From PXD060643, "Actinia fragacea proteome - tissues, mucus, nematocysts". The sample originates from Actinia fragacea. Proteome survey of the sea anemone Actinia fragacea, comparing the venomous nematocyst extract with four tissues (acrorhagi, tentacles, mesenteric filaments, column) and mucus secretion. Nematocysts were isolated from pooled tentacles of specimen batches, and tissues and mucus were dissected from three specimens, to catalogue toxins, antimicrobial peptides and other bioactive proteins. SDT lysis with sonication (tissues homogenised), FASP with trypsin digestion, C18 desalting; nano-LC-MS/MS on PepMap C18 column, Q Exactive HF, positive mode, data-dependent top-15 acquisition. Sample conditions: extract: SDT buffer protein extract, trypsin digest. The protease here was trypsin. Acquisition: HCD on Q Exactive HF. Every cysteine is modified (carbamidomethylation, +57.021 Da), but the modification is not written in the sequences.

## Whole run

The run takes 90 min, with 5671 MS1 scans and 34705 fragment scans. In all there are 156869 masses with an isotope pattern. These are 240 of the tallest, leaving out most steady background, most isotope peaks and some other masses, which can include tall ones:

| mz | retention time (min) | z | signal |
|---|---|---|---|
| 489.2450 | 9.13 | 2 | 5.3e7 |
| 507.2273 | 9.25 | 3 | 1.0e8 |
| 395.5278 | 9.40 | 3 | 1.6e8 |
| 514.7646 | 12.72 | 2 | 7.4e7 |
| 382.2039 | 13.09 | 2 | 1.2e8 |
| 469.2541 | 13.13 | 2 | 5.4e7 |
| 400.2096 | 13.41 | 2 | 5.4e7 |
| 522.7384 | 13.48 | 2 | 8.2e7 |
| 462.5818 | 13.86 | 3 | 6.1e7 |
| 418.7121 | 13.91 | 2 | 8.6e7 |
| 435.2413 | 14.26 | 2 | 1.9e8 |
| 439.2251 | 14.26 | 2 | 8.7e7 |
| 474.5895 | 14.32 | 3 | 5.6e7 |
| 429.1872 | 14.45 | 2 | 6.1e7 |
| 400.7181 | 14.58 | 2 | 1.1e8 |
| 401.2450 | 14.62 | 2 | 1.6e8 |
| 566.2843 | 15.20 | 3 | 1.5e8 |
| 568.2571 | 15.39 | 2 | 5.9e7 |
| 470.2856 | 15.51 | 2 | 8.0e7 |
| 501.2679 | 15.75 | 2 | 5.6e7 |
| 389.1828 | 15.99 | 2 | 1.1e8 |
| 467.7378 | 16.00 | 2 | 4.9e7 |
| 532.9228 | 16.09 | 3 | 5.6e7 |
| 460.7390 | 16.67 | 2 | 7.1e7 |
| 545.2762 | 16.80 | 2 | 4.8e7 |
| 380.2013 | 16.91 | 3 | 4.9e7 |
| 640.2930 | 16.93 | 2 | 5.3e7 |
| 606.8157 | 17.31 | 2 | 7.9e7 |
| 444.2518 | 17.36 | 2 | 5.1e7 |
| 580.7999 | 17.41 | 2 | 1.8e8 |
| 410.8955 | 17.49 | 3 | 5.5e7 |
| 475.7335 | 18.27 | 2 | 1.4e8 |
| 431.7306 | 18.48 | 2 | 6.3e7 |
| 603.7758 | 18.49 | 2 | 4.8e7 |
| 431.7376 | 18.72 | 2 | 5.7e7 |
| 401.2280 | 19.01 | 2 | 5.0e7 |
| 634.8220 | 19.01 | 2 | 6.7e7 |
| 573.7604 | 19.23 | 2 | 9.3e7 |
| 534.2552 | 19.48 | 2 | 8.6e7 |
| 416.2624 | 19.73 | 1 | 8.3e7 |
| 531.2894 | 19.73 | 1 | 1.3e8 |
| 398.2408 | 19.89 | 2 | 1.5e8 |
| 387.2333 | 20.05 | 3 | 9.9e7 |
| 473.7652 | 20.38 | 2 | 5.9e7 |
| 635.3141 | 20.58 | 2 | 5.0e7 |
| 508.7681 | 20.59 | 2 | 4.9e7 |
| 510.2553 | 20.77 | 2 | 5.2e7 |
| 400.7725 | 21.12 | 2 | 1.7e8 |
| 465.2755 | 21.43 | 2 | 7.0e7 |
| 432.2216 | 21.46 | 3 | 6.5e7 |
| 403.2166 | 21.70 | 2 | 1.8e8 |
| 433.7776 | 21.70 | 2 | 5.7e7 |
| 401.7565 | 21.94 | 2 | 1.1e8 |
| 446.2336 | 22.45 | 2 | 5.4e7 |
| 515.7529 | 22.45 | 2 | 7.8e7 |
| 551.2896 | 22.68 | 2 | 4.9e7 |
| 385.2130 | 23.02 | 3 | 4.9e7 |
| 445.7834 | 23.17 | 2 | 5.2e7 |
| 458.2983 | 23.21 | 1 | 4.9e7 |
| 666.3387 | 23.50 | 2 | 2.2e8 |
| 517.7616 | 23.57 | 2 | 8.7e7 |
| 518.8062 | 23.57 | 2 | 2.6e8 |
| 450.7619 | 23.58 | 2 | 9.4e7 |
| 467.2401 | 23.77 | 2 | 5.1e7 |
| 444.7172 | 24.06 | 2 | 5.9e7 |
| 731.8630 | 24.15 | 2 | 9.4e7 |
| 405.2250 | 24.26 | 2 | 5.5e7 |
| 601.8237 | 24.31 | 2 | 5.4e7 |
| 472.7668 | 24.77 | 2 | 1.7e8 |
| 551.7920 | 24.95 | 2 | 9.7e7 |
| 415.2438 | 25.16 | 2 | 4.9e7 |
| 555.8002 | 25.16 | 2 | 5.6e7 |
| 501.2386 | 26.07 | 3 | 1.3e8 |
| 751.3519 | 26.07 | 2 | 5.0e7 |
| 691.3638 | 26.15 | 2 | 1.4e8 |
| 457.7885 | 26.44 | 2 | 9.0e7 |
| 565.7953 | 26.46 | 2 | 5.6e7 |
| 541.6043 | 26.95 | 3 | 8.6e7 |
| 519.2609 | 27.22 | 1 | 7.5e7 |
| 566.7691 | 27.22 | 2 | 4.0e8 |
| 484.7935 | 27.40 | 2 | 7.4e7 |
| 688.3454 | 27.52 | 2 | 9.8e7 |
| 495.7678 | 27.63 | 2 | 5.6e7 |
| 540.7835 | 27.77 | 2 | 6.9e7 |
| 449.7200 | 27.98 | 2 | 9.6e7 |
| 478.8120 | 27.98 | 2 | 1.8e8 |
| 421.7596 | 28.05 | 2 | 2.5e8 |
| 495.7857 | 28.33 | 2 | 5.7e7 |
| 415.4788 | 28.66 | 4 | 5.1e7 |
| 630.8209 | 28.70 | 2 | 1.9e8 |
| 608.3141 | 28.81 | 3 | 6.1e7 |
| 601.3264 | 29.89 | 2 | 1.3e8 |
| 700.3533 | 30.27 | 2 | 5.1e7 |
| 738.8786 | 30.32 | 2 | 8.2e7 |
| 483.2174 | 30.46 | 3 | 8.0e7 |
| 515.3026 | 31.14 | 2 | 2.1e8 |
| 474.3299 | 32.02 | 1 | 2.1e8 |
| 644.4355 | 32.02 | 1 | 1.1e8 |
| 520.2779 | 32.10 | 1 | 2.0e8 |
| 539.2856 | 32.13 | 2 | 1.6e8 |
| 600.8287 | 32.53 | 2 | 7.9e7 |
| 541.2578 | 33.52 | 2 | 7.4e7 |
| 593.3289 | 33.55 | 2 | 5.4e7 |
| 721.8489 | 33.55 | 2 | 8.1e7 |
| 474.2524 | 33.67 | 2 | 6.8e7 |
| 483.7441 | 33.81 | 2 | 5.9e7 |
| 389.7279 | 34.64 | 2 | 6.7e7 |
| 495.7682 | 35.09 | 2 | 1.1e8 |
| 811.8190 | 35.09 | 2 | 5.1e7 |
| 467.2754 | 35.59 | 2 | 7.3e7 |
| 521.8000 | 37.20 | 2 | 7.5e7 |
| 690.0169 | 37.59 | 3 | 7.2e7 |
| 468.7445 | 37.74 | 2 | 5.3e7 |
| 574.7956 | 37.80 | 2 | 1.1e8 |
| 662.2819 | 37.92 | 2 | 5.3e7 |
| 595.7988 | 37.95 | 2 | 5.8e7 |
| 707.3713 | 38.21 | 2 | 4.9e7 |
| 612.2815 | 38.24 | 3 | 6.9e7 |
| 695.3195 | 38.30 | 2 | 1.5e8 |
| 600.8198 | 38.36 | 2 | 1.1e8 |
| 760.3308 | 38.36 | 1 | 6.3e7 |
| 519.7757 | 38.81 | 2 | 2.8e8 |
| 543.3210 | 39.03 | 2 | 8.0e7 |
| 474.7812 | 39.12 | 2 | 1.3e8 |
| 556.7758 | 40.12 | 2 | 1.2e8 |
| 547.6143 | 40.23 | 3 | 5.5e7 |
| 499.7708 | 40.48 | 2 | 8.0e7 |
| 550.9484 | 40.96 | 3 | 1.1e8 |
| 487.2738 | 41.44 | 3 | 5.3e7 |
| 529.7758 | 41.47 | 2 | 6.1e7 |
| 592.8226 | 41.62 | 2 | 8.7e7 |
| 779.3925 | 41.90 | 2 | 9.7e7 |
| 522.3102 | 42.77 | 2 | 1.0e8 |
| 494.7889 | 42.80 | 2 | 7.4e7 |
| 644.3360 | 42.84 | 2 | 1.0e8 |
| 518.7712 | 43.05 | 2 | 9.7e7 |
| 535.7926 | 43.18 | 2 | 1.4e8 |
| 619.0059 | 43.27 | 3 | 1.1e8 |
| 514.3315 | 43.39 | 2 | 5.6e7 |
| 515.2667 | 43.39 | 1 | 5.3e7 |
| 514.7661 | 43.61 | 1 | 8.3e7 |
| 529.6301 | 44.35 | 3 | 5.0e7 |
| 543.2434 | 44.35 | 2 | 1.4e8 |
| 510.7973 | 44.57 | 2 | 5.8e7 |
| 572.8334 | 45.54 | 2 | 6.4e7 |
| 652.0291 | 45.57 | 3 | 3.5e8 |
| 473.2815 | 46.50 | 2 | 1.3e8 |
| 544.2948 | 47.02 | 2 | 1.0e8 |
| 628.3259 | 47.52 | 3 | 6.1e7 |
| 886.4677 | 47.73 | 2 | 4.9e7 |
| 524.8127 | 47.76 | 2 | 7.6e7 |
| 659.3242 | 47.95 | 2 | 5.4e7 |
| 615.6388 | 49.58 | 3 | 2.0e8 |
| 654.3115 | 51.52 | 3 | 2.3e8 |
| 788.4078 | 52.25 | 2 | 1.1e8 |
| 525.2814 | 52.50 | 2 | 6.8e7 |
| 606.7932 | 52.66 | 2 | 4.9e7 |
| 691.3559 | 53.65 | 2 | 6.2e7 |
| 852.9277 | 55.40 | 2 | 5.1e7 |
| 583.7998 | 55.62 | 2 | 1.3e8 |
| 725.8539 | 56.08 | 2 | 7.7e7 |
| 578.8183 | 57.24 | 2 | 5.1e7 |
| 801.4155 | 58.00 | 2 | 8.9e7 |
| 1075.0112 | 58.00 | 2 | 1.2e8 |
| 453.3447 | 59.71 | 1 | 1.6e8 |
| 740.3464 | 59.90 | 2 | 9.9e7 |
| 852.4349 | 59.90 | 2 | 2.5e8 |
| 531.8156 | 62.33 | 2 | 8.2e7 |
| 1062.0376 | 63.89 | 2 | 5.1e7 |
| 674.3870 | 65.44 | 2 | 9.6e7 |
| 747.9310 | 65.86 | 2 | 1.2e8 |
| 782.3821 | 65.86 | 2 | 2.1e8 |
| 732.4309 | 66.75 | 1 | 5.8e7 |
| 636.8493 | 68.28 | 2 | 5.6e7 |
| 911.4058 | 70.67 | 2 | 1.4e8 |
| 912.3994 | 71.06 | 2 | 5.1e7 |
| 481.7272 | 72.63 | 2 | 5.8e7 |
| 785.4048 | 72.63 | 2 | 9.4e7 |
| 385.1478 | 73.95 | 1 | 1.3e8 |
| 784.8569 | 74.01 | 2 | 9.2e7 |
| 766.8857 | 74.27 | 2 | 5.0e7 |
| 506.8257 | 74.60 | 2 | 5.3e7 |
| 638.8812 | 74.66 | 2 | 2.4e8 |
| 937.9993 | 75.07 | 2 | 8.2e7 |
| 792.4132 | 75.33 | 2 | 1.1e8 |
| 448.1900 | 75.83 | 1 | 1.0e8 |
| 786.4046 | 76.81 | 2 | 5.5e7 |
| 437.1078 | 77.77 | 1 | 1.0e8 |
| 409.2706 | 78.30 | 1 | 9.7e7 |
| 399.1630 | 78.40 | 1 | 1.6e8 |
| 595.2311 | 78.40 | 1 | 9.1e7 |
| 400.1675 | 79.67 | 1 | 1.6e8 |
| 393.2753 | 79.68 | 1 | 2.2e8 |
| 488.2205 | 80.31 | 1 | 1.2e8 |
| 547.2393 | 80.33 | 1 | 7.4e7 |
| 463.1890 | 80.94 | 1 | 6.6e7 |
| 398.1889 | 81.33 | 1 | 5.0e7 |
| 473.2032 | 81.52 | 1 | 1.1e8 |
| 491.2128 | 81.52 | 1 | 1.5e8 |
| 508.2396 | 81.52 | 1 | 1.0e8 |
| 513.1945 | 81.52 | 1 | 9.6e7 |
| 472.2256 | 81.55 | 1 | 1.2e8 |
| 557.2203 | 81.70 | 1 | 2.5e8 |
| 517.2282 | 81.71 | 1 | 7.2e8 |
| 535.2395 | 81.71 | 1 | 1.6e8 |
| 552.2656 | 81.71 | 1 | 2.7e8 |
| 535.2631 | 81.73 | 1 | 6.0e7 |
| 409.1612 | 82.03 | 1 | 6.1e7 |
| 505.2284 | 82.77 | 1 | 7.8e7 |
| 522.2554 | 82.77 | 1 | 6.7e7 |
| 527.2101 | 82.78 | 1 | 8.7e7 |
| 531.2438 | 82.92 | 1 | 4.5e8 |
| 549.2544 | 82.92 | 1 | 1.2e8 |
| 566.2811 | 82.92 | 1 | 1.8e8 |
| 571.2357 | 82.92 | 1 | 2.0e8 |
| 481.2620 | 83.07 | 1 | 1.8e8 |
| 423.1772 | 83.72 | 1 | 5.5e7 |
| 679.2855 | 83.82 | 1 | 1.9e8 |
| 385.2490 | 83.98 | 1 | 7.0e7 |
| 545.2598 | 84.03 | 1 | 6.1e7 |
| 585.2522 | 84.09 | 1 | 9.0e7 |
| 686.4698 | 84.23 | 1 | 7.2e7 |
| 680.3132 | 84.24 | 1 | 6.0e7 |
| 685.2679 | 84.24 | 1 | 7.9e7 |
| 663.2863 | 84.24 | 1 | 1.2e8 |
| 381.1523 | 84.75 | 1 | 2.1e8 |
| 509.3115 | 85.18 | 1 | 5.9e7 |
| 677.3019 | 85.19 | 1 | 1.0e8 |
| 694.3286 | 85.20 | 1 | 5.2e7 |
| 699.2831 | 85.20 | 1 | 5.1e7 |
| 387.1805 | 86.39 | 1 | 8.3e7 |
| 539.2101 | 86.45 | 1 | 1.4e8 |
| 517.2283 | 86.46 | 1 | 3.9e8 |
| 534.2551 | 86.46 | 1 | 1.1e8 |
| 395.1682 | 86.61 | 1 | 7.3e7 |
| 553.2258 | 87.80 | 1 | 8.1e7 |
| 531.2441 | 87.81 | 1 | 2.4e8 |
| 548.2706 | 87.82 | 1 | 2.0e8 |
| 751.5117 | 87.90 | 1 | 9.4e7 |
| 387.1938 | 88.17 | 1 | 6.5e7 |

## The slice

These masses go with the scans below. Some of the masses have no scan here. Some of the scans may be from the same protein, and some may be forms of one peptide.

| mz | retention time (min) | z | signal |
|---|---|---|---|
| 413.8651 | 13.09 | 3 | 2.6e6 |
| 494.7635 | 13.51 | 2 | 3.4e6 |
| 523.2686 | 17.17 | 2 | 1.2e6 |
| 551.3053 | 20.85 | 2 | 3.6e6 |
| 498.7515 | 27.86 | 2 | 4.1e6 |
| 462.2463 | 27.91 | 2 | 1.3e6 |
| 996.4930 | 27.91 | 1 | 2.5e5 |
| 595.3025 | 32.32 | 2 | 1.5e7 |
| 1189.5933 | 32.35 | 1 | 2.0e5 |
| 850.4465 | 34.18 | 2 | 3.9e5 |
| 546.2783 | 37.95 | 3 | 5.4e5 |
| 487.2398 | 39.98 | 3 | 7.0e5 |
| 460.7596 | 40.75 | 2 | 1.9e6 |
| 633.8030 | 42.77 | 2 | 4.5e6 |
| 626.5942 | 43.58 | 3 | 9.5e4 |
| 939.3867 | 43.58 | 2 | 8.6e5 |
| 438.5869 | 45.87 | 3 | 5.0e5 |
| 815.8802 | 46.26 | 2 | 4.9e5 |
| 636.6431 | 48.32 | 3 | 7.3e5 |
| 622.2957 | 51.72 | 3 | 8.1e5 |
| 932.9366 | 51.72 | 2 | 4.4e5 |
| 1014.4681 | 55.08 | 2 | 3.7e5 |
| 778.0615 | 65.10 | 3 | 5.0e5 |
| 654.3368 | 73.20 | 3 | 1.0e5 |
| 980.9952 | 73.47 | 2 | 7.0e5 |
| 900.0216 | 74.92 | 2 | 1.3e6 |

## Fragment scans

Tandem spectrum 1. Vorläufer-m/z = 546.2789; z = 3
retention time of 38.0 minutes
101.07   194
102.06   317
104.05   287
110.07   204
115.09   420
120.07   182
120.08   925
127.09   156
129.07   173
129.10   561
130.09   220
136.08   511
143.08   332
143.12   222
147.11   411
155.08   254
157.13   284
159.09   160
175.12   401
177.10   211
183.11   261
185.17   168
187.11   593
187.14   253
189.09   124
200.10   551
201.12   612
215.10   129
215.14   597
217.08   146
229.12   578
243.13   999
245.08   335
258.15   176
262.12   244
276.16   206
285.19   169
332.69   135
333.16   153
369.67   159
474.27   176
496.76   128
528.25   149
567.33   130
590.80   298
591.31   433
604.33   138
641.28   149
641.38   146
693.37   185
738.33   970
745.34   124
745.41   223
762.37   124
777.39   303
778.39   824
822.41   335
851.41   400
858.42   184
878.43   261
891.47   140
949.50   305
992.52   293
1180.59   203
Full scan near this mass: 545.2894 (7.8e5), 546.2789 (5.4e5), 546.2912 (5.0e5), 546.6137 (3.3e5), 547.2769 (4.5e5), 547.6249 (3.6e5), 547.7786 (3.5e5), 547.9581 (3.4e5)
Likeliest peptide: LDEVSTGIENFREK
Confidence: almost certain
Protein: Tropomyosin-2-like (LOC116287308, A0A6P8H2K8, Actinia tenebrosa)
Annotated peaks: E immonium at 102.06, F immonium at 120.08, y1-H2O at 129.10, y1-NH3 at 130.09, y1 at 147.11, a2 at 201.12, b2 at 229.12, y2-H2O at 258.15, y2 at 276.16, y8 2+ at 496.76, y10 2+ at 590.80, y10 2+ iso1 at 591.31, y5 at 693.37, y13 2+ at 762.37, y6 at 822.41, y8 at 992.52, y10 at 1180.59

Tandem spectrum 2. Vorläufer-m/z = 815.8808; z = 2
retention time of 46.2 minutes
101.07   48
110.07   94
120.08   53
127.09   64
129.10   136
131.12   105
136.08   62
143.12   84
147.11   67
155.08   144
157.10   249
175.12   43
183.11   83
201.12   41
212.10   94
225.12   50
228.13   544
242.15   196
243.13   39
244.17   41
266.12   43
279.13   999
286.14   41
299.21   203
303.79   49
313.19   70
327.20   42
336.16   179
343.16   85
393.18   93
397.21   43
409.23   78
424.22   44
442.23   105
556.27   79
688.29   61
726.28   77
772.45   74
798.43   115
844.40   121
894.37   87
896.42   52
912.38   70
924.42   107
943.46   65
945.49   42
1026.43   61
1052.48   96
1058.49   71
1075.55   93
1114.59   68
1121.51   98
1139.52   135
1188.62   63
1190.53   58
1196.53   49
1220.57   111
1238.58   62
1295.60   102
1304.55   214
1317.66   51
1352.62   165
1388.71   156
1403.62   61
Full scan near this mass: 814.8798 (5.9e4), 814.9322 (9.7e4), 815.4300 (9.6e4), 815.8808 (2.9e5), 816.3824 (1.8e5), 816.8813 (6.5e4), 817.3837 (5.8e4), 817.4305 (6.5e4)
Likeliest peptide: VGAVDMDVHQSVGGPY
Confidence: almost certain
Protein: protein disulfide-isomerase (LOC116298807, A0A6P8I3T1, Actinia tenebrosa)
Annotated peaks: Q immonium at 101.07, H immonium at 110.07, internal-GP-CO at 127.09, a2 at 129.10, Y immonium at 136.08, internal-GP at 155.08, b2 at 157.10, internal-GGP at 212.10, b3 at 228.13, internal-HQ at 266.12, y2 at 279.13, internal-AVD at 286.14, a4 at 299.21, b4 at 327.20, y3 at 336.16, internal-GAVD at 343.16, y4 at 393.18, b5-H2O at 424.22, b5 at 442.23, b7 at 688.29, y8 at 844.40, a9 at 896.42, b9 at 924.42, y9 at 943.46, b10 at 1052.48, y10 at 1058.49, b11-H2O at 1121.51, b11 at 1139.52, b12-H2O at 1220.57, b12 at 1238.58, b13 at 1295.60, y12 at 1304.55, b14 at 1352.62, y13 at 1403.62

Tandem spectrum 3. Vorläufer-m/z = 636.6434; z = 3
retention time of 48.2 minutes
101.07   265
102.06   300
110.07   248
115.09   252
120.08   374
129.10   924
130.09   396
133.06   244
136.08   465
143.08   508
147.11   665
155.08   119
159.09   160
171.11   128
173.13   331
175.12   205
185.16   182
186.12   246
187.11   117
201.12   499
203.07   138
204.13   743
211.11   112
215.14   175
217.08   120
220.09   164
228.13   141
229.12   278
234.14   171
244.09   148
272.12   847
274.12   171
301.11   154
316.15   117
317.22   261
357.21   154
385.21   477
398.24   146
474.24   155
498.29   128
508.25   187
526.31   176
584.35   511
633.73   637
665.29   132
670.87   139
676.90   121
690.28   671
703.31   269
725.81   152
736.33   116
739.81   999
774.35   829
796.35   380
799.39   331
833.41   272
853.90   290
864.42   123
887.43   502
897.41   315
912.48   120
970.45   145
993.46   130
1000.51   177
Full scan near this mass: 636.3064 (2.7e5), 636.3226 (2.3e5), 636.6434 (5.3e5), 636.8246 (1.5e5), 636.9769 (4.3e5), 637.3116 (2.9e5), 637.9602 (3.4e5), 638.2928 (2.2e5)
Likeliest peptide: ISDIDQELEKAGENMSK at M+1
Confidence: almost certain
Protein: Tropomyosin-2-like (LOC116287308, A0A6P8H2K8, Actinia tenebrosa)
Annotated peaks: Q immonium at 101.07, E immonium at 102.06, y1-H2O at 129.10, y1-NH3 at 130.09, y1 at 147.11, a2 at 173.13, b2 at 201.12, y2 at 234.14, b3 at 316.15, y6 at 665.29, y7 at 736.33, y15 2+ at 853.90, y8 at 864.42, y16 2+ at 897.41, y9 at 993.46

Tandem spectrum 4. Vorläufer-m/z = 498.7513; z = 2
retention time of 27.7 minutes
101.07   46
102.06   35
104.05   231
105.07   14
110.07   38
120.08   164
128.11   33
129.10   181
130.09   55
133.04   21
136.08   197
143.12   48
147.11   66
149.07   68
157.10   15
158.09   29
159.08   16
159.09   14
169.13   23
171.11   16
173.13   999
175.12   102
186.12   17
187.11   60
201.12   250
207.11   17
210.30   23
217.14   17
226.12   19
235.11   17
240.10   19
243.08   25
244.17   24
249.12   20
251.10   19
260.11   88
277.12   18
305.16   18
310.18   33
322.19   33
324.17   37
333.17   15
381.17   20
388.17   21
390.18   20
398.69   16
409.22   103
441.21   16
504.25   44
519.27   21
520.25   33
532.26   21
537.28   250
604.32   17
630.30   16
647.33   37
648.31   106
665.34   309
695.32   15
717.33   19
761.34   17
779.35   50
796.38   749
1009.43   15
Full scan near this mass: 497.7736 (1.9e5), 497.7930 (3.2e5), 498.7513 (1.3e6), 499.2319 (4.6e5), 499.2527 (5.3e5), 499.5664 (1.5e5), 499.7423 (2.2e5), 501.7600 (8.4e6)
Likeliest peptide: SIMQQSFR
Confidence: almost certain
Protein: Uncharacterized protein LOC116307653 (LOC116307653, A0A6P8J1K9, Actinia tenebrosa)
Annotated peaks: Q immonium at 101.07, M immonium at 104.05, F immonium at 120.08, y1-NH3 at 158.09, a2 at 173.13, y1 at 175.12, b2 at 201.12, internal-SF-CO at 207.11, internal-SF at 235.11, internal-MQ at 260.11, y2-NH3 at 305.16, y2 at 322.19, y5-H2O 2+ at 324.17, y5 2+ at 333.17, internal-MQQ at 388.17, y6-NH3 2+ at 390.18, y6 2+ at 398.69, y3 at 409.22, y4-H2O at 519.27, y4-NH3 at 520.25, y4 at 537.28, y5-H2O at 647.33, y5-NH3 at 648.31, y5 at 665.34, y6-NH3 at 779.35, y6 at 796.38

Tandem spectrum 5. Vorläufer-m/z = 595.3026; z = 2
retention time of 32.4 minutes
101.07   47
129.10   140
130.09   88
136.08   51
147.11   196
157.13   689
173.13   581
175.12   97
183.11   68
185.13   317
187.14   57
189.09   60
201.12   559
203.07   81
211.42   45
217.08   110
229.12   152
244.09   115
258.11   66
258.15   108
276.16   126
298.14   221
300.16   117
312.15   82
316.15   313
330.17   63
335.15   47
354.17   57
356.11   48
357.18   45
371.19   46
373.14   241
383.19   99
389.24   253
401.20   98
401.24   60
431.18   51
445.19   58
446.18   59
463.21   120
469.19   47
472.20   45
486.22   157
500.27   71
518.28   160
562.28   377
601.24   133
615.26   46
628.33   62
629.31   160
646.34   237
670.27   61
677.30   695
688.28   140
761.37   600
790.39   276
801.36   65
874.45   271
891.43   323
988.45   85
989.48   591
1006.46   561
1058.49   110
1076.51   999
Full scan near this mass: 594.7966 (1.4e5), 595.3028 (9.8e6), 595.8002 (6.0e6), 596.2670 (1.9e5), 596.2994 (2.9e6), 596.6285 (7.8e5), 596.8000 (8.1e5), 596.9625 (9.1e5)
Likeliest peptide: ISDIDQELEK
Confidence: almost certain
Protein: Tropomyosin-2-like (LOC116287308, A0A6P8H2K8, Actinia tenebrosa)
Annotated peaks: Q immonium at 101.07, y1-H2O at 129.10, y1-NH3 at 130.09, y1 at 147.11, a2 at 173.13, b2-H2O at 183.11, b2 at 201.12, internal-SD at 203.07, internal-DI at 229.12, internal-DQ at 244.09, internal-QE at 258.11, y2-H2O at 258.15, y2 at 276.16, b3-H2O at 298.14, b3 at 316.15, internal-IDQ at 357.18, internal-QEL at 371.19, internal-DQE at 373.14, y3 at 389.24, internal-SDID at 431.18, internal-DIDQ at 472.20, internal-IDQE at 486.22, y4-H2O at 500.27, y4 at 518.28, y5-H2O at 628.33, y5-NH3 at 629.31, y5 at 646.34, y6 at 761.37, b7 at 801.36, y7 at 874.45, y8 at 989.48, y9-H2O at 1058.49, y9 at 1076.51

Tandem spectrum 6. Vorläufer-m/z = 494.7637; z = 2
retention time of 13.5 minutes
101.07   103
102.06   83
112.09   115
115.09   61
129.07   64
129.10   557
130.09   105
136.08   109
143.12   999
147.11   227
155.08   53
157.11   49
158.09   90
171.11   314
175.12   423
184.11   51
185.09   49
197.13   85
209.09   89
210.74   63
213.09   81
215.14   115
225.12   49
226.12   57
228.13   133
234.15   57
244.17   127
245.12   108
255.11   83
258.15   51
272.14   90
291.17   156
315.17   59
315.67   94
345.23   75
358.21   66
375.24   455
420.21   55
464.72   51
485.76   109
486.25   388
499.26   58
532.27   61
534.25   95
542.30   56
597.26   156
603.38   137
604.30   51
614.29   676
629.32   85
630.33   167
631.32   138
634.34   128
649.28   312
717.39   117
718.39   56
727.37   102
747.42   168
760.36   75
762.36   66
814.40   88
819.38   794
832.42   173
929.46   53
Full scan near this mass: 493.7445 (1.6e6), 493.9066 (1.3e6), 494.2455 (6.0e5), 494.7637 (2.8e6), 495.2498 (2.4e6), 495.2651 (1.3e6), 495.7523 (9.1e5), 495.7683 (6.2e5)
Likeliest peptide: RDLNDISR
Confidence: almost certain
Protein: Tropomyosin-2-like (LOC116287308, A0A6P8H2K8, Actinia tenebrosa)
Annotated peaks: R-NH3 immonium at 112.09, y1-H2O at 157.11, y1-NH3 at 158.09, y1 at 175.12, y2-NH3 at 245.12, b2-NH3 at 255.11, b2 at 272.14, y3-NH3 at 358.21, y3 at 375.24, parent-H2O 2+ at 485.76, parent-NH3 2+ at 486.25, b4 at 499.26, b5-NH3 at 597.26, y5 at 604.30, b5 at 614.29, y6 at 717.39, b6 at 727.37, b7 at 814.40, y7 at 832.42

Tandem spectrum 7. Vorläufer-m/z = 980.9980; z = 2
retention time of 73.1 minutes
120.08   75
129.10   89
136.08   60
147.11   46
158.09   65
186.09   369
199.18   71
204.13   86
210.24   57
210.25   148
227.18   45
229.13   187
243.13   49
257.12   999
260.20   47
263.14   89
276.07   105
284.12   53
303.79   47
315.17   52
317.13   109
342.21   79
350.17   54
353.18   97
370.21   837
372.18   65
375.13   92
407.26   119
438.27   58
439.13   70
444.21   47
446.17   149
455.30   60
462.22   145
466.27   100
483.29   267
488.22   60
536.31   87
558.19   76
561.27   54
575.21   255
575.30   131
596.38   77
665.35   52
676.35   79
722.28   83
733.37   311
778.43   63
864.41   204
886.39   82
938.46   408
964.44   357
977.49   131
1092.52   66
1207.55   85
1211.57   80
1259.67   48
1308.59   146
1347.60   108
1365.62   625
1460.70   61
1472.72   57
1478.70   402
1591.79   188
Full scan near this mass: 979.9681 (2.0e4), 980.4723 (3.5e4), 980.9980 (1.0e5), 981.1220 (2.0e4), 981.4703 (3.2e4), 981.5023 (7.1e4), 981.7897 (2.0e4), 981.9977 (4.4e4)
Likeliest peptide: NAAIILGTDDIMGTIEEGK
Confidence: almost certain
Protein: Uncharacterized protein LOC116301762 (LOC116301762, A0A6P8IJX0, Actinia tenebrosa)
Annotated peaks: y1-H2O at 129.10, y1 at 147.11, a2 at 158.09, b2 at 186.09, internal-II-CO at 199.18, y2 at 204.13, internal-II at 227.18, a3 at 229.13, internal-IE at 243.13, b3 at 257.12, y3-H2O at 315.17, a4 at 342.21, b4-NH3 at 353.18, b4 at 370.21, internal-IEE at 372.18, y4-H2O at 444.21, a5 at 455.30, y4 at 462.22, b5-NH3 at 466.27, b5 at 483.29, y5 at 575.30, b6 at 596.38, y6 at 676.35, y7 at 733.37, y8 at 864.41, y9 at 977.49, y10 at 1092.52, y11 at 1207.55, y13-H2O at 1347.60, y13 at 1365.62, y14-H2O at 1460.70, y14 at 1478.70, y15 at 1591.79

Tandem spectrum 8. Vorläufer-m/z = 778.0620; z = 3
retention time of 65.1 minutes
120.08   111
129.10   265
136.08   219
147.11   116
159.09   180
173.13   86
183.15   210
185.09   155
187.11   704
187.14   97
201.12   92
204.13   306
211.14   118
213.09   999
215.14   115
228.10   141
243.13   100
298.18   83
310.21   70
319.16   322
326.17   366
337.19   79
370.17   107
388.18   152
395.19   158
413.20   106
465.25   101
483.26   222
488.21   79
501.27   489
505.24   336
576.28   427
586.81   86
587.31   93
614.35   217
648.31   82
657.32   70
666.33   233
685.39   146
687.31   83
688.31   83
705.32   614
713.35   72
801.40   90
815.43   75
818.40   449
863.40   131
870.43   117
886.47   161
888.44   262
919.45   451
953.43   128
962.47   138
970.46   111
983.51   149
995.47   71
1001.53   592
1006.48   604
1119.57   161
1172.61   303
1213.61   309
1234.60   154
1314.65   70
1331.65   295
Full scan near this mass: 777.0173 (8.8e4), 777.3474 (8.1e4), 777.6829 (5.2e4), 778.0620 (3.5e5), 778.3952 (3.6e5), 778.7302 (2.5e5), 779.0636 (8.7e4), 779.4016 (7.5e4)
Likeliest peptide: GSTAALKGDSLPDLSTIEAWDGK
Confidence: almost certain
Protein: protein disulfide-isomerase (LOC116298807, A0A6P8I3T1, Actinia tenebrosa)
Annotated peaks: y1-H2O at 129.10, y1 at 147.11, W immonium at 159.09, internal-SL-CO at 173.13, internal-LP-CO at 183.15, internal-PD-CO at 185.09, y2-NH3 at 187.11, internal-TI-CO at 187.14, internal-SL at 201.12, y2 at 204.13, internal-LP at 211.14, internal-PD at 213.09, internal-TI at 215.14, b3-H2O at 228.10, internal-IE at 243.13, internal-SLP at 298.18, y3 at 319.16, internal-LPD at 326.17, b5-H2O at 370.17, b5 at 388.18, internal-DSLP at 413.20, b6-H2O at 483.26, y4-NH3 at 488.21, b6 at 501.27, y4 at 505.24, y5 at 576.28, y12-H2O 2+ at 657.32, y12 2+ at 666.33, y6-H2O at 687.31, y6 at 705.32, b9 at 801.40, y7 at 818.40, b10-H2O at 870.43, b10 at 888.44, y8 at 919.45, b11-H2O at 983.51, b11 at 1001.53, y9 at 1006.48, y10 at 1119.57, b13 at 1213.61, y11 at 1234.60, y12 at 1331.65

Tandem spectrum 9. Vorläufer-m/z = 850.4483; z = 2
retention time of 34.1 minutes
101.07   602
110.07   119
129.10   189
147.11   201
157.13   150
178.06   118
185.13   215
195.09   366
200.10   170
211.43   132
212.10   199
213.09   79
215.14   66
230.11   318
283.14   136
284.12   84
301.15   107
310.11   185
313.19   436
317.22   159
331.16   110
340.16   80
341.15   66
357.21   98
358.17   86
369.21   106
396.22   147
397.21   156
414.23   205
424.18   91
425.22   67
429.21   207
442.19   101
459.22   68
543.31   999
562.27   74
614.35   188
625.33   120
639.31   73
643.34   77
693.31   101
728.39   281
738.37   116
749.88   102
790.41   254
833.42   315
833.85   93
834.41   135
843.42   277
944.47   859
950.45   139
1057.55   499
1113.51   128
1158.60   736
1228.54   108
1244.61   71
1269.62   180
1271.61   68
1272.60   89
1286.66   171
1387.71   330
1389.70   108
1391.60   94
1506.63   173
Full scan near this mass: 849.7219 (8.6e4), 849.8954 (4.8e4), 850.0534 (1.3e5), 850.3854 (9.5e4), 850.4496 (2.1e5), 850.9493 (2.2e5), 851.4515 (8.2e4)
Likeliest peptide: IAQTQTITDNAPEGIK
Confidence: almost certain
Protein: Integrin beta (LOC116296725, A0A6P8I7I9, Actinia tenebrosa)
Annotated peaks: Q immonium at 101.07, y1-H2O at 129.10, y1 at 147.11, a2 at 157.13, b2 at 185.13, internal-AQ at 200.10, internal-QT-H2O at 212.10, internal-TI at 215.14, internal-QT at 230.11, internal-NAP at 283.14, internal-PEG at 284.12, internal-AQT at 301.15, b3 at 313.19, y3 at 317.22, internal-TQT at 331.16, internal-QTQ-H2O at 340.16, internal-QTQ at 358.17, b4-H2O at 396.22, b4-NH3 at 397.21, b4 at 414.23, internal-AQTQ at 429.21, internal-QTQT at 459.22, y5 at 543.31, y6 at 614.35, b6-H2O at 625.33, b6 at 643.34, y7 at 728.39, y14-NH3 2+ at 749.88, y8 at 843.42, y9 at 944.47, y10 at 1057.55, y11 at 1158.60, y12-NH3 at 1269.62, y12 at 1286.66, y13 at 1387.71

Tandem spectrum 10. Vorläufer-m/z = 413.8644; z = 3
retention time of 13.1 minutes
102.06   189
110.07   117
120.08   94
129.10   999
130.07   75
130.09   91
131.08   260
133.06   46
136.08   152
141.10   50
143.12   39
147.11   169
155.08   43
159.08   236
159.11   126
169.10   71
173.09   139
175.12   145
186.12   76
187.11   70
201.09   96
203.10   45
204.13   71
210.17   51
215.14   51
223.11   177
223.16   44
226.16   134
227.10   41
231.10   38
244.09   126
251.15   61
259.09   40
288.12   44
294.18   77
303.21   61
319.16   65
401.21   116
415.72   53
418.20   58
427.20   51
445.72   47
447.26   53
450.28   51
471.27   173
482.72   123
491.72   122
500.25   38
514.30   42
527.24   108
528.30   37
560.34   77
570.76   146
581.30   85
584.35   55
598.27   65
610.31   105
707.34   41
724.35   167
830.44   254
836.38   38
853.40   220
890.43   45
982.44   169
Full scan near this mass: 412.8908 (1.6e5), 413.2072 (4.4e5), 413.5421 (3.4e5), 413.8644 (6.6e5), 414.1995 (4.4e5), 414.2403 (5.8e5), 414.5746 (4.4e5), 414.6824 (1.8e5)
Likeliest peptide: VSAEENCFRK
Confidence: almost certain
Protein: Uncharacterized protein LOC116301762 (LOC116301762, A0A6P8IJX0, Actinia tenebrosa)
Annotated peaks: E immonium at 102.06, F immonium at 120.08, y1-H2O at 129.10, y1-NH3 at 130.09, y1 at 147.11, a2 at 159.11, b2-H2O at 169.10, b2 at 187.11, internal-SAE at 288.12, y2 at 303.21, y6-H2O 2+ at 418.20, y6 2+ at 427.20, y3 at 450.28, y7-H2O 2+ at 482.72, y7 2+ at 491.72, y8 2+ at 527.24, y9 2+ at 570.76, y4 at 610.31, y5 at 724.35, y6 at 853.40, y7 at 982.44

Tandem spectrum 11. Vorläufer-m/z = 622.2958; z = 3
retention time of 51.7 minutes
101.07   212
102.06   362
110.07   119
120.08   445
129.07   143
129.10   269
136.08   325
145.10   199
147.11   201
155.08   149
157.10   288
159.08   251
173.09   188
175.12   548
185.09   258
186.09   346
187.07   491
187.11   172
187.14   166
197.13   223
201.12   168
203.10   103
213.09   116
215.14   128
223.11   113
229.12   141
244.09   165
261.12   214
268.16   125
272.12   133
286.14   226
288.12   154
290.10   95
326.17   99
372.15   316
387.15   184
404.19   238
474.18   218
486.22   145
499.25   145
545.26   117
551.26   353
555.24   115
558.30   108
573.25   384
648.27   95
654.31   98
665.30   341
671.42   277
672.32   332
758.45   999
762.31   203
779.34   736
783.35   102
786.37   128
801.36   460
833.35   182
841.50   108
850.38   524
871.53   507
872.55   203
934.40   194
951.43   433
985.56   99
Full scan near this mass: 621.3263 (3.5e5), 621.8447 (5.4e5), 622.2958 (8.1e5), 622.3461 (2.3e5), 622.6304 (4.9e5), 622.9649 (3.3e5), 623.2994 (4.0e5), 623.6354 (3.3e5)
Likeliest peptide: SPSSDVVELTANNFNDR
Confidence: almost certain
Protein: protein disulfide-isomerase (LOC116298807, A0A6P8I3T1, Actinia tenebrosa)
Annotated peaks: E immonium at 102.06, F immonium at 120.08, internal-TA-CO at 145.10, internal-TA-H2O at 155.08, a2 at 157.10, internal-TA at 173.09, y1 at 175.12, b2 at 185.09, internal-AN at 186.09, internal-LT-CO at 187.14, internal-LT-H2O at 197.13, internal-VE-CO at 201.12, internal-LT at 215.14, internal-VE at 229.12, b3 at 272.12, internal-SSD at 290.10, internal-PSSD at 387.15, y3 at 404.19, b5 at 474.18, internal-PSSDV at 486.22, a6 at 545.26, y4 at 551.26, b6-H2O at 555.24, b6 at 573.25, y5-NH3 at 648.27, b7-H2O at 654.31, y5 at 665.30, b7 at 672.32, y6-NH3 at 762.31, y6 at 779.34, b8-H2O at 783.35, b8 at 801.36, y7-NH3 at 833.35, y7 at 850.38, y8-NH3 at 934.40, y8 at 951.43

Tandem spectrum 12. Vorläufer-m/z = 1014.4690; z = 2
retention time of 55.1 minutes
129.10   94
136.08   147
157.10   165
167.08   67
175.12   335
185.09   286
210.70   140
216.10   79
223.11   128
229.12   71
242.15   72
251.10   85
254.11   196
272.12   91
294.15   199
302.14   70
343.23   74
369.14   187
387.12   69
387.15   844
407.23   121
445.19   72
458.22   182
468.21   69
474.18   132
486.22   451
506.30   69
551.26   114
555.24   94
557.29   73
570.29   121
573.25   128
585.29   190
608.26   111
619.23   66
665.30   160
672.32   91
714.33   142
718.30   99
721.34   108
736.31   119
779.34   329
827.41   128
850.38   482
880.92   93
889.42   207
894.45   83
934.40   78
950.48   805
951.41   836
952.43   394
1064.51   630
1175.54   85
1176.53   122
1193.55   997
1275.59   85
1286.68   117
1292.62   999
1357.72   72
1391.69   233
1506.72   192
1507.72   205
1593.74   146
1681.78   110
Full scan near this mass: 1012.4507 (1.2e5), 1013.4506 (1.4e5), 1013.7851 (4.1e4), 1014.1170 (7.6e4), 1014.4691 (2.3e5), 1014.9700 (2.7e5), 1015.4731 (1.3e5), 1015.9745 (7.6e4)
Relative to scan 11, the neutral mass is about 163.06 Da heavier. The peaks in common include scan 11's y1, y4, y5, y6 and y7. Moved by the same mass: scan 11's b6 to 736.31 (b7 here).
Likeliest peptide: YSPSSDVVELTANNFNDR
Confidence: almost certain
Protein: protein disulfide-isomerase (LOC116298807, A0A6P8I3T1, Actinia tenebrosa)
Annotated peaks: Y immonium at 136.08, internal-SP-CO at 157.10, internal-SP-H2O at 167.08, y1 at 175.12, internal-SP at 185.09, a2 at 223.11, internal-VE at 229.12, b2 at 251.10, internal-SPS-H2O at 254.11, internal-SPS at 272.12, internal-SDV at 302.14, internal-PSSD at 387.15, internal-PSSDV at 486.22, y4 at 551.26, internal-PSSDVV at 585.29, b6-H2O at 619.23, y5 at 665.30, b7-H2O at 718.30, b7 at 736.31, y6 at 779.34, y7 at 850.38, y16 2+ at 889.42, y8-NH3 at 934.40, y9 at 1064.51, y10-H2O at 1175.54, y10-NH3 at 1176.53, y10 at 1193.55, y11-NH3 at 1275.59, y11 at 1292.62, y12 at 1391.69, y13 at 1506.72, y13 iso1 at 1507.72, y14 at 1593.74

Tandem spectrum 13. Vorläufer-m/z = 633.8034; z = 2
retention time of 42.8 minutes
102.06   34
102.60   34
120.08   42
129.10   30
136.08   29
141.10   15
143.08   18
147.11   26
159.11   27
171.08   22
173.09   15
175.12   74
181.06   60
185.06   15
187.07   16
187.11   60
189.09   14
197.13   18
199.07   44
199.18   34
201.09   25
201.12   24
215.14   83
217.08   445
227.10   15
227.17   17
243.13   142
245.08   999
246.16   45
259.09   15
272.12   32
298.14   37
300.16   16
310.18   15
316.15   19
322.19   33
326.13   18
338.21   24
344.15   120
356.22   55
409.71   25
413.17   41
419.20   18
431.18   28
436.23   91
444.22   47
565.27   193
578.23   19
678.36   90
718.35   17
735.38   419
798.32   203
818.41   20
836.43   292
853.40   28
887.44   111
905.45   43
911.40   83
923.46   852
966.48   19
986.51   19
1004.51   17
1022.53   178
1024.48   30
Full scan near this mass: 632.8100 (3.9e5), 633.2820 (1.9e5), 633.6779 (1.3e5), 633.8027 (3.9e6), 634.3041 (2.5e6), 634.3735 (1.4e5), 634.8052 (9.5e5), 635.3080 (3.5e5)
Likeliest peptide: DEVSTGIENFR
Confidence: almost certain
Protein: Tropomyosin-2-like (LOC116287308, A0A6P8H2K8, Actinia tenebrosa)
Annotated peaks: E immonium at 102.06, F immonium at 120.08, internal-VS-CO at 159.11, internal-ST-H2O at 171.08, y1 at 175.12, internal-VS at 187.11, internal-ST at 189.09, internal-IE-CO at 215.14, a2 at 217.08, internal-IE at 243.13, b2 at 245.08, internal-GIE at 300.16, a3 at 316.15, y2 at 322.19, b3-H2O at 326.13, b3 at 344.15, y7-H2O 2+ at 409.71, b4-H2O at 413.17, y3-NH3 at 419.20, b4 at 431.18, y3 at 436.23, y4 at 565.27, y5 at 678.36, y6-NH3 at 718.35, y6 at 735.38, y7-H2O at 818.41, y7 at 836.43, y8-H2O at 905.45, y8 at 923.46, y9-H2O at 1004.51, y9 at 1022.53

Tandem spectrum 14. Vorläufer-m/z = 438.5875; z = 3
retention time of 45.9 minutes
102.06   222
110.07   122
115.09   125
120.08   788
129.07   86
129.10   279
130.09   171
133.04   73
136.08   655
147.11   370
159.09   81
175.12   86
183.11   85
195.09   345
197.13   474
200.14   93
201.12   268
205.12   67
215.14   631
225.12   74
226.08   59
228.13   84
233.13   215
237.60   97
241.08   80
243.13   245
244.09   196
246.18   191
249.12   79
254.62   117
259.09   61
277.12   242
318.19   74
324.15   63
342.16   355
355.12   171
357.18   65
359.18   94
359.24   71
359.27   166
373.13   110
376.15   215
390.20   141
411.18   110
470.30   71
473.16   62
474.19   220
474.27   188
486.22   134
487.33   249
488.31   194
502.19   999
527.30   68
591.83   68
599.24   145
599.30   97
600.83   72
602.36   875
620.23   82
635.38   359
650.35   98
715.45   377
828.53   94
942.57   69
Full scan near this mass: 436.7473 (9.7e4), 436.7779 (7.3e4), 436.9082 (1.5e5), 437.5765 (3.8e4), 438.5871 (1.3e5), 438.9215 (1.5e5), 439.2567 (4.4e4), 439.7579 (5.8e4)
Likeliest peptide: LEENLIDALRK
Confidence: almost certain
Protein: Uncharacterized protein LOC116307653 (LOC116307653, A0A6P8J1K9, Actinia tenebrosa)
Annotated peaks: E immonium at 102.06, y1-H2O at 129.10, y1-NH3 at 130.09, y1 at 147.11, y3-NH3 2+ at 200.14, a2 at 215.14, b2-H2O at 225.12, b2 at 243.13, internal-EEN-H2O at 355.12, internal-ENL at 357.18, internal-EEN at 373.13, b4 at 486.22, y4 at 487.33, y9-H2O 2+ at 527.30, y10-H2O 2+ at 591.83, b5 at 599.30, y10 2+ at 600.83, y5 at 602.36, y6 at 715.45, y7 at 828.53, y8 at 942.57

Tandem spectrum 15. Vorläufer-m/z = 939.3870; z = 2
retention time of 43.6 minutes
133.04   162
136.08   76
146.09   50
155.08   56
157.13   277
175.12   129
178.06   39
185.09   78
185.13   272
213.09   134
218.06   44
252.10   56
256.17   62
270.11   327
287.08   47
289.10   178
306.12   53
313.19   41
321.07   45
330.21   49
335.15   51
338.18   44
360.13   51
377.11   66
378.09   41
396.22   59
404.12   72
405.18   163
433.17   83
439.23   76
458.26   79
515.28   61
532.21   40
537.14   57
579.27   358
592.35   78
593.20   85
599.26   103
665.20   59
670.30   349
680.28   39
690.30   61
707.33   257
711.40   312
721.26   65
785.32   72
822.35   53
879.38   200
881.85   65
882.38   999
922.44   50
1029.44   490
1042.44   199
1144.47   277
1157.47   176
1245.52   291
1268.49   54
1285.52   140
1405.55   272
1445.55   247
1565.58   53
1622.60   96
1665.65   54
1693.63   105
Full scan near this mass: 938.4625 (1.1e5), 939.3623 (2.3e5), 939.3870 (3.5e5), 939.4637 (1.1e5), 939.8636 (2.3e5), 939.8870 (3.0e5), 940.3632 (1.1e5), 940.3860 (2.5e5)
Likeliest peptide: AIAGCCTDFPDACTYR
Confidence: almost certain
Protein: Uncharacterized protein LOC116307653 (LOC116307653, A0A6P8J1K9, Actinia tenebrosa)
Annotated peaks: C(cam) immonium at 133.04, Y immonium at 136.08, a2 at 157.13, y1 at 175.12, internal-PD-CO at 185.09, b2 at 185.13, internal-PD at 213.09, internal-GC at 218.06, b3 at 256.17, internal-AGC at 289.10, b4 at 313.19, internal-CC at 321.07, y2 at 338.18, internal-CTD at 377.11, internal-GCC at 378.09, y3 at 439.23, internal-CCTD at 537.14, y4 at 599.26, y5 at 670.30, y6 at 785.32, y7 at 882.38, y8 at 1029.44, y9 at 1144.47, y10 at 1245.52, y11 at 1405.55, y12 at 1565.58, y13 at 1622.60, y14 at 1693.63

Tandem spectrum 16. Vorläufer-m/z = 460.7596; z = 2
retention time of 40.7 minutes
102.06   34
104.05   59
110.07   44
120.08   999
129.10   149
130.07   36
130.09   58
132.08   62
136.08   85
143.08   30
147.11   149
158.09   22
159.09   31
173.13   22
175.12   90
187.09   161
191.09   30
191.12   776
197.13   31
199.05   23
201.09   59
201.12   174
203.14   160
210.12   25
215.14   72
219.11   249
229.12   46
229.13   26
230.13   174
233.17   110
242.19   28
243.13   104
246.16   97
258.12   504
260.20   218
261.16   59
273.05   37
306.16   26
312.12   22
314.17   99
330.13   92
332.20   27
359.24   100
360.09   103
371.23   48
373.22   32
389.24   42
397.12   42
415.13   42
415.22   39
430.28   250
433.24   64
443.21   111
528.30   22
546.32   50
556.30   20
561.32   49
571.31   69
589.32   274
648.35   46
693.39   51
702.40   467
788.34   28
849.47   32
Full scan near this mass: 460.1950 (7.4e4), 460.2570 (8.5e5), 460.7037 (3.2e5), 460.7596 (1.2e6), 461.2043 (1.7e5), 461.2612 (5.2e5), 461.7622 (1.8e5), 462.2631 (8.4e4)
Likeliest peptide: AFLEAELK
Confidence: almost certain
Protein: Tropomyosin-2-like (LOC116287308, A0A6P8H2K8, Actinia tenebrosa)
Annotated peaks: E immonium at 102.06, F immonium at 120.08, y1-H2O at 129.10, y1-NH3 at 130.09, y1 at 147.11, a2 at 191.12, internal-EA at 201.09, internal-LE-CO at 215.14, b2 at 219.11, internal-FL-CO at 233.17, y2-H2O at 242.19, internal-LE at 243.13, y2 at 260.20, internal-FL at 261.16, internal-EAE-H2O at 312.12, internal-LEA at 314.17, internal-EAE at 330.13, b3 at 332.20, y3-H2O at 371.23, y3 at 389.24, internal-LEAE at 443.21, y5-H2O at 571.31, y5 at 589.32, y6 at 702.40, y7 at 849.47

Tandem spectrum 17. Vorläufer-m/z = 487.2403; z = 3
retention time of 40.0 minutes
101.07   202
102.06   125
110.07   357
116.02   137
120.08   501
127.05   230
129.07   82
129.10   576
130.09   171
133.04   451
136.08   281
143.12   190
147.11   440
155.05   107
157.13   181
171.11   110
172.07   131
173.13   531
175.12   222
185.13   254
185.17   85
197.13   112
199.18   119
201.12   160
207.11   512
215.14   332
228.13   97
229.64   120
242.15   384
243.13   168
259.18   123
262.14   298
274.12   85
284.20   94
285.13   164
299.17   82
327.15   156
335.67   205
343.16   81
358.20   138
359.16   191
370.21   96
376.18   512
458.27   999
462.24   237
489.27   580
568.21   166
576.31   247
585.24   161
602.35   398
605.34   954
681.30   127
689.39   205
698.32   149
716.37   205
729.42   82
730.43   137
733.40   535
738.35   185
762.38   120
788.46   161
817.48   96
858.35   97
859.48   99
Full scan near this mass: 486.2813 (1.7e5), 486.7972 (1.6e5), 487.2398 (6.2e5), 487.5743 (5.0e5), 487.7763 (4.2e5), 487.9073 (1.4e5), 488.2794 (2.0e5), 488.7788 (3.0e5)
Likeliest peptide: GNFHELCLLNDK
Confidence: almost certain
Protein: Uncharacterized protein LOC116307653 (LOC116307653, A0A6P8J1K9, Actinia tenebrosa)
Annotated peaks: E immonium at 102.06, H immonium at 110.07, F immonium at 120.08, y1-H2O at 129.10, y1-NH3 at 130.09, C(cam) immonium at 133.04, y1 at 147.11, b2-NH3 at 155.05, b2 at 172.07, y2 at 262.14, internal-LND at 343.16, y3-NH3 at 359.16, y3 at 376.18, y4 at 489.27, b5-NH3 at 568.21, b5 at 585.24, y5 at 602.35, b6-NH3 at 681.30, b6 at 698.32, y6 at 762.38, b7 at 858.35

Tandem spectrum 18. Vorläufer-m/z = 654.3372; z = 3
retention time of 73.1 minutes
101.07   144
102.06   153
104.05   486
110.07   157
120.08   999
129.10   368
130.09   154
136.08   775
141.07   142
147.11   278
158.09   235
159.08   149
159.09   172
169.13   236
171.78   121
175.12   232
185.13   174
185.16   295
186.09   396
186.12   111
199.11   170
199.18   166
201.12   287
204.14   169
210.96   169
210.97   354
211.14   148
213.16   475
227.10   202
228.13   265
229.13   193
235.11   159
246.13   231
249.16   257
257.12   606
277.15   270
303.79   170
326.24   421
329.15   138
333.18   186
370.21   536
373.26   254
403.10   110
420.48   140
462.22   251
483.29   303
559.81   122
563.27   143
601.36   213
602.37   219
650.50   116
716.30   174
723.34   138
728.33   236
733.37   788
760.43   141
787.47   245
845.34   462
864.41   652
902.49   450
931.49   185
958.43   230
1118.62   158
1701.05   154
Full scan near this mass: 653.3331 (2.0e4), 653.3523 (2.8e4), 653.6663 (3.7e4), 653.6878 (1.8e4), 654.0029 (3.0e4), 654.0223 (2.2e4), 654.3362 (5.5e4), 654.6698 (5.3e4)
The same neutral mass as scan 7, in a different charge state and at about the same time. The peaks in common include that scan's b3, b4, b5, y1, y2, y4, y7 and y8.
Likeliest peptide: NAAIILGTDDIMGTIEEGK
Confidence: almost certain
Protein: Uncharacterized protein LOC116301762 (LOC116301762, A0A6P8IJX0, Actinia tenebrosa)
Annotated peaks: E immonium at 102.06, M immonium at 104.05, y1-H2O at 129.10, y1-NH3 at 130.09, y1 at 147.11, a2 at 158.09, b2 at 186.09, y2-H2O at 186.12, y2 at 204.14, a3 at 229.13, b3 at 257.12, y3 at 333.18, b4 at 370.21, y4 at 462.22, b5 at 483.29, y7 at 733.37, y8 at 864.41
Looks chimeric with: GHYTEGAELVDSVLDVVR (3+, m/z 653.67): y1 at 175.12, y3 at 373.26, y5 at 601.36, b7 at 716.30, y7 at 787.47, b8 at 845.34, y8 at 902.49, b9 at 958.43

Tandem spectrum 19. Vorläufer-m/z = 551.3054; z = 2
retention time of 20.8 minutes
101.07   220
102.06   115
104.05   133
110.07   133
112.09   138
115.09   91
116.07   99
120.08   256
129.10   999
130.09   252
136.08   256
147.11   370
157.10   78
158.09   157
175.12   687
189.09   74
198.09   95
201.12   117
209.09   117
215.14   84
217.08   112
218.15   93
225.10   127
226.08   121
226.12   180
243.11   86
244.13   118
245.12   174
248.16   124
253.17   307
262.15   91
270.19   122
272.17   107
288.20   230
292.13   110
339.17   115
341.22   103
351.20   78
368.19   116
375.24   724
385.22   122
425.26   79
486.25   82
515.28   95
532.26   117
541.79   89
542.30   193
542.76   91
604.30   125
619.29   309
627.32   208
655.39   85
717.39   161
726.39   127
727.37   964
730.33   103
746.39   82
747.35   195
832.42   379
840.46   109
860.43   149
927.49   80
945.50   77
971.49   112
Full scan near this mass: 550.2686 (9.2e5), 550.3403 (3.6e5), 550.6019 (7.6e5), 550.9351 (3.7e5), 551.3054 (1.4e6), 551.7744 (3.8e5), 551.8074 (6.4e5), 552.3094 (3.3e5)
Relative to scan 6, the neutral mass is about 113.08 Da heavier. The peaks in common include scan 6's y1, y3, y5, y6 and y7. Shifted by that mass: scan 6's b2 to 385.22 (b3 here), b5 to 727.37 (b6 here), b6 to 840.46 (b7 here), b7 to 927.49 (b8 here).
Likeliest peptide: LRDLNDISR
Confidence: almost certain
Protein: Tropomyosin-2-like (LOC116287308, A0A6P8H2K8, Actinia tenebrosa)
Annotated peaks: R-NH3 immonium at 112.09, y1-NH3 at 158.09, y1 at 175.12, y2-NH3 at 245.12, b2-NH3 at 253.17, y2 at 262.15, b2 at 270.19, b3-NH3 at 368.19, y3 at 375.24, b3 at 385.22, y8-NH3 2+ at 486.25, parent-H2O 2+ at 542.30, y5 at 604.30, y6 at 717.39, b6 at 727.37, y7 at 832.42, b7 at 840.46, b8 at 927.49, y8-NH3 at 971.49

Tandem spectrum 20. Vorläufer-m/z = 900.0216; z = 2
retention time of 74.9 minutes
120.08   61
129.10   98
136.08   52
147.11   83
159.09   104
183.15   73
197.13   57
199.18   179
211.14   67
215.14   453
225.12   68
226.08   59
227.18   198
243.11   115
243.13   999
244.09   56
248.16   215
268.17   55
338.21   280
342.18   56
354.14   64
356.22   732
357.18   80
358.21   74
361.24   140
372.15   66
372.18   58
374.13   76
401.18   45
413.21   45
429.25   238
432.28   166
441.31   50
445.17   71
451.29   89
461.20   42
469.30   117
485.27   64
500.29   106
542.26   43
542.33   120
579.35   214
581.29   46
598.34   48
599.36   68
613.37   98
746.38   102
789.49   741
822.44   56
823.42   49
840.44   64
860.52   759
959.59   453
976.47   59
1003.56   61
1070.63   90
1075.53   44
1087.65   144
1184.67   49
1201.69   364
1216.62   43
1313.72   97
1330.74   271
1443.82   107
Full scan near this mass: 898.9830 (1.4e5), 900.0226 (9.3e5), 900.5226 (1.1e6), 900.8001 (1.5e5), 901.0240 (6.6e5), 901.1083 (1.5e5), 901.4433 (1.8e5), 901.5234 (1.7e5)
Likeliest peptide: EILLENQVAPIFAITK
Confidence: almost certain
Protein: Integrin beta (LOC116296725, A0A6P8I7I9, Actinia tenebrosa)
Annotated peaks: F immonium at 120.08, y1-H2O at 129.10, y1 at 147.11, internal-PI-CO at 183.15, internal-IL-CO at 199.18, internal-PI at 211.14, a2 at 215.14, b2-H2O at 225.12, internal-EN-H2O at 226.08, internal-IL at 227.18, internal-NQ at 243.11, b2 at 243.13, internal-EN at 244.09, y2 at 248.16, internal-VAP at 268.17, b3-H2O at 338.21, internal-NQV at 342.18, internal-ENQ-H2O at 354.14, b3 at 356.22, internal-LEN at 357.18, internal-PIF at 358.21, y3 at 361.24, internal-ENQ at 372.15, internal-NQVA at 413.21, internal-APIF at 429.25, y4 at 432.28, a4 at 441.31, b4-H2O at 451.29, b4 at 469.30, internal-PIFAI at 542.33, y5 at 579.35, b5 at 598.34, y7 at 789.49, b7-H2O at 822.44, b7-NH3 at 823.42, b7 at 840.44, y8 at 860.52, y9 at 959.59, y10-NH3 at 1070.63, y10 at 1087.65, y11-NH3 at 1184.67, y11 at 1201.69, y12-NH3 at 1313.72, y12 at 1330.74, y13 at 1443.82

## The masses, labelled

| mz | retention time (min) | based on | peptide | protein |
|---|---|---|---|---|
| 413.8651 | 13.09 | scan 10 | VSAEENCFRK | Uncharacterized protein LOC116301762 (A0A6P8IJX0) |
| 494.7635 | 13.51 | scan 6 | RDLNDISR | Tropomyosin-2-like (A0A6P8H2K8) |
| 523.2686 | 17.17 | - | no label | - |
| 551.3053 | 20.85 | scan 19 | LRDLNDISR | Tropomyosin-2-like (A0A6P8H2K8) |
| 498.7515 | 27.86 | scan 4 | SIMQQSFR | Uncharacterized protein LOC116307653 (A0A6P8J1K9) |
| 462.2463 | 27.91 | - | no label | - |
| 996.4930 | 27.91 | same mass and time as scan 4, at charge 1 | SIMQQSFR | Uncharacterized protein LOC116307653 (A0A6P8J1K9) |
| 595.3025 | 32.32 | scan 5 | ISDIDQELEK | Tropomyosin-2-like (A0A6P8H2K8) |
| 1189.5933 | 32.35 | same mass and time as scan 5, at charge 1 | ISDIDQELEK | Tropomyosin-2-like (A0A6P8H2K8) |
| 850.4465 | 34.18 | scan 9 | IAQTQTITDNAPEGIK | Integrin beta (A0A6P8I7I9) |
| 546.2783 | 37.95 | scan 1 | LDEVSTGIENFREK | Tropomyosin-2-like (A0A6P8H2K8) |
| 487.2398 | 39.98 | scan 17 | GNFHELCLLNDK | Uncharacterized protein LOC116307653 (A0A6P8J1K9) |
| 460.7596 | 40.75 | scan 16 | AFLEAELK | Tropomyosin-2-like (A0A6P8H2K8) |
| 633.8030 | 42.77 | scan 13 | DEVSTGIENFR | Tropomyosin-2-like (A0A6P8H2K8) |
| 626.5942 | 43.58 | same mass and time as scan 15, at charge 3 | AIAGCCTDFPDACTYR | Uncharacterized protein LOC116307653 (A0A6P8J1K9) |
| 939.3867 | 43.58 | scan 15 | AIAGCCTDFPDACTYR | Uncharacterized protein LOC116307653 (A0A6P8J1K9) |
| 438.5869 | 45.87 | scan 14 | LEENLIDALRK | Uncharacterized protein LOC116307653 (A0A6P8J1K9) |
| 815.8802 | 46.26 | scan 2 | VGAVDMDVHQSVGGPY | protein disulfide-isomerase (A0A6P8I3T1) |
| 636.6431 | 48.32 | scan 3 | ISDIDQELEKAGENMSK at M+1 | Tropomyosin-2-like (A0A6P8H2K8) |
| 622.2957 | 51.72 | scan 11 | SPSSDVVELTANNFNDR | protein disulfide-isomerase (A0A6P8I3T1) |
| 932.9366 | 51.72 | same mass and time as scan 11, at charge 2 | SPSSDVVELTANNFNDR | protein disulfide-isomerase (A0A6P8I3T1) |
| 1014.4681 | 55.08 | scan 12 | YSPSSDVVELTANNFNDR | protein disulfide-isomerase (A0A6P8I3T1) |
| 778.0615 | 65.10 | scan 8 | GSTAALKGDSLPDLSTIEAWDGK | protein disulfide-isomerase (A0A6P8I3T1) |
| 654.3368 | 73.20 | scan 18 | NAAIILGTDDIMGTIEEGK | Uncharacterized protein LOC116301762 (A0A6P8IJX0) |
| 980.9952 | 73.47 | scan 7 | NAAIILGTDDIMGTIEEGK | Uncharacterized protein LOC116301762 (A0A6P8IJX0) |
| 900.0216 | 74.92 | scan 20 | EILLENQVAPIFAITK | Integrin beta (A0A6P8I7I9) |

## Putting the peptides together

- Scans 1, 3, 5, 6, 13, 16 and 19: 7 peptides of Tropomyosin-2-like (LOC116287308, A0A6P8H2K8, Actinia tenebrosa). These scans cover residues 122-130, 153-169, 189-196 and 216-229 of its 248 residues.
- Scans 2, 8, 11 and 12: 4 peptides of protein disulfide-isomerase (LOC116298807, A0A6P8I3T1, Actinia tenebrosa). These scans cover residues 20-37, 77-92 and 390-412 of its 439 residues.
- Scans 4, 14, 15 and 17: 4 peptides of Uncharacterized protein LOC116307653 (LOC116307653, A0A6P8J1K9, Actinia tenebrosa). These scans cover residues 130-145, 402-409, 467-477 and 556-567 of its 646 residues.
- Scans 7, 10 and 18: 2 peptides of Uncharacterized protein LOC116301762 (LOC116301762, A0A6P8IJX0, Actinia tenebrosa). These scans cover residues 476-485 and 501-519 of its 557 residues.
- Scans 9 and 20: 2 peptides of Integrin beta (LOC116296725, A0A6P8I7I9, Actinia tenebrosa). These scans cover residues 308-323 and 365-380 of its 798 residues.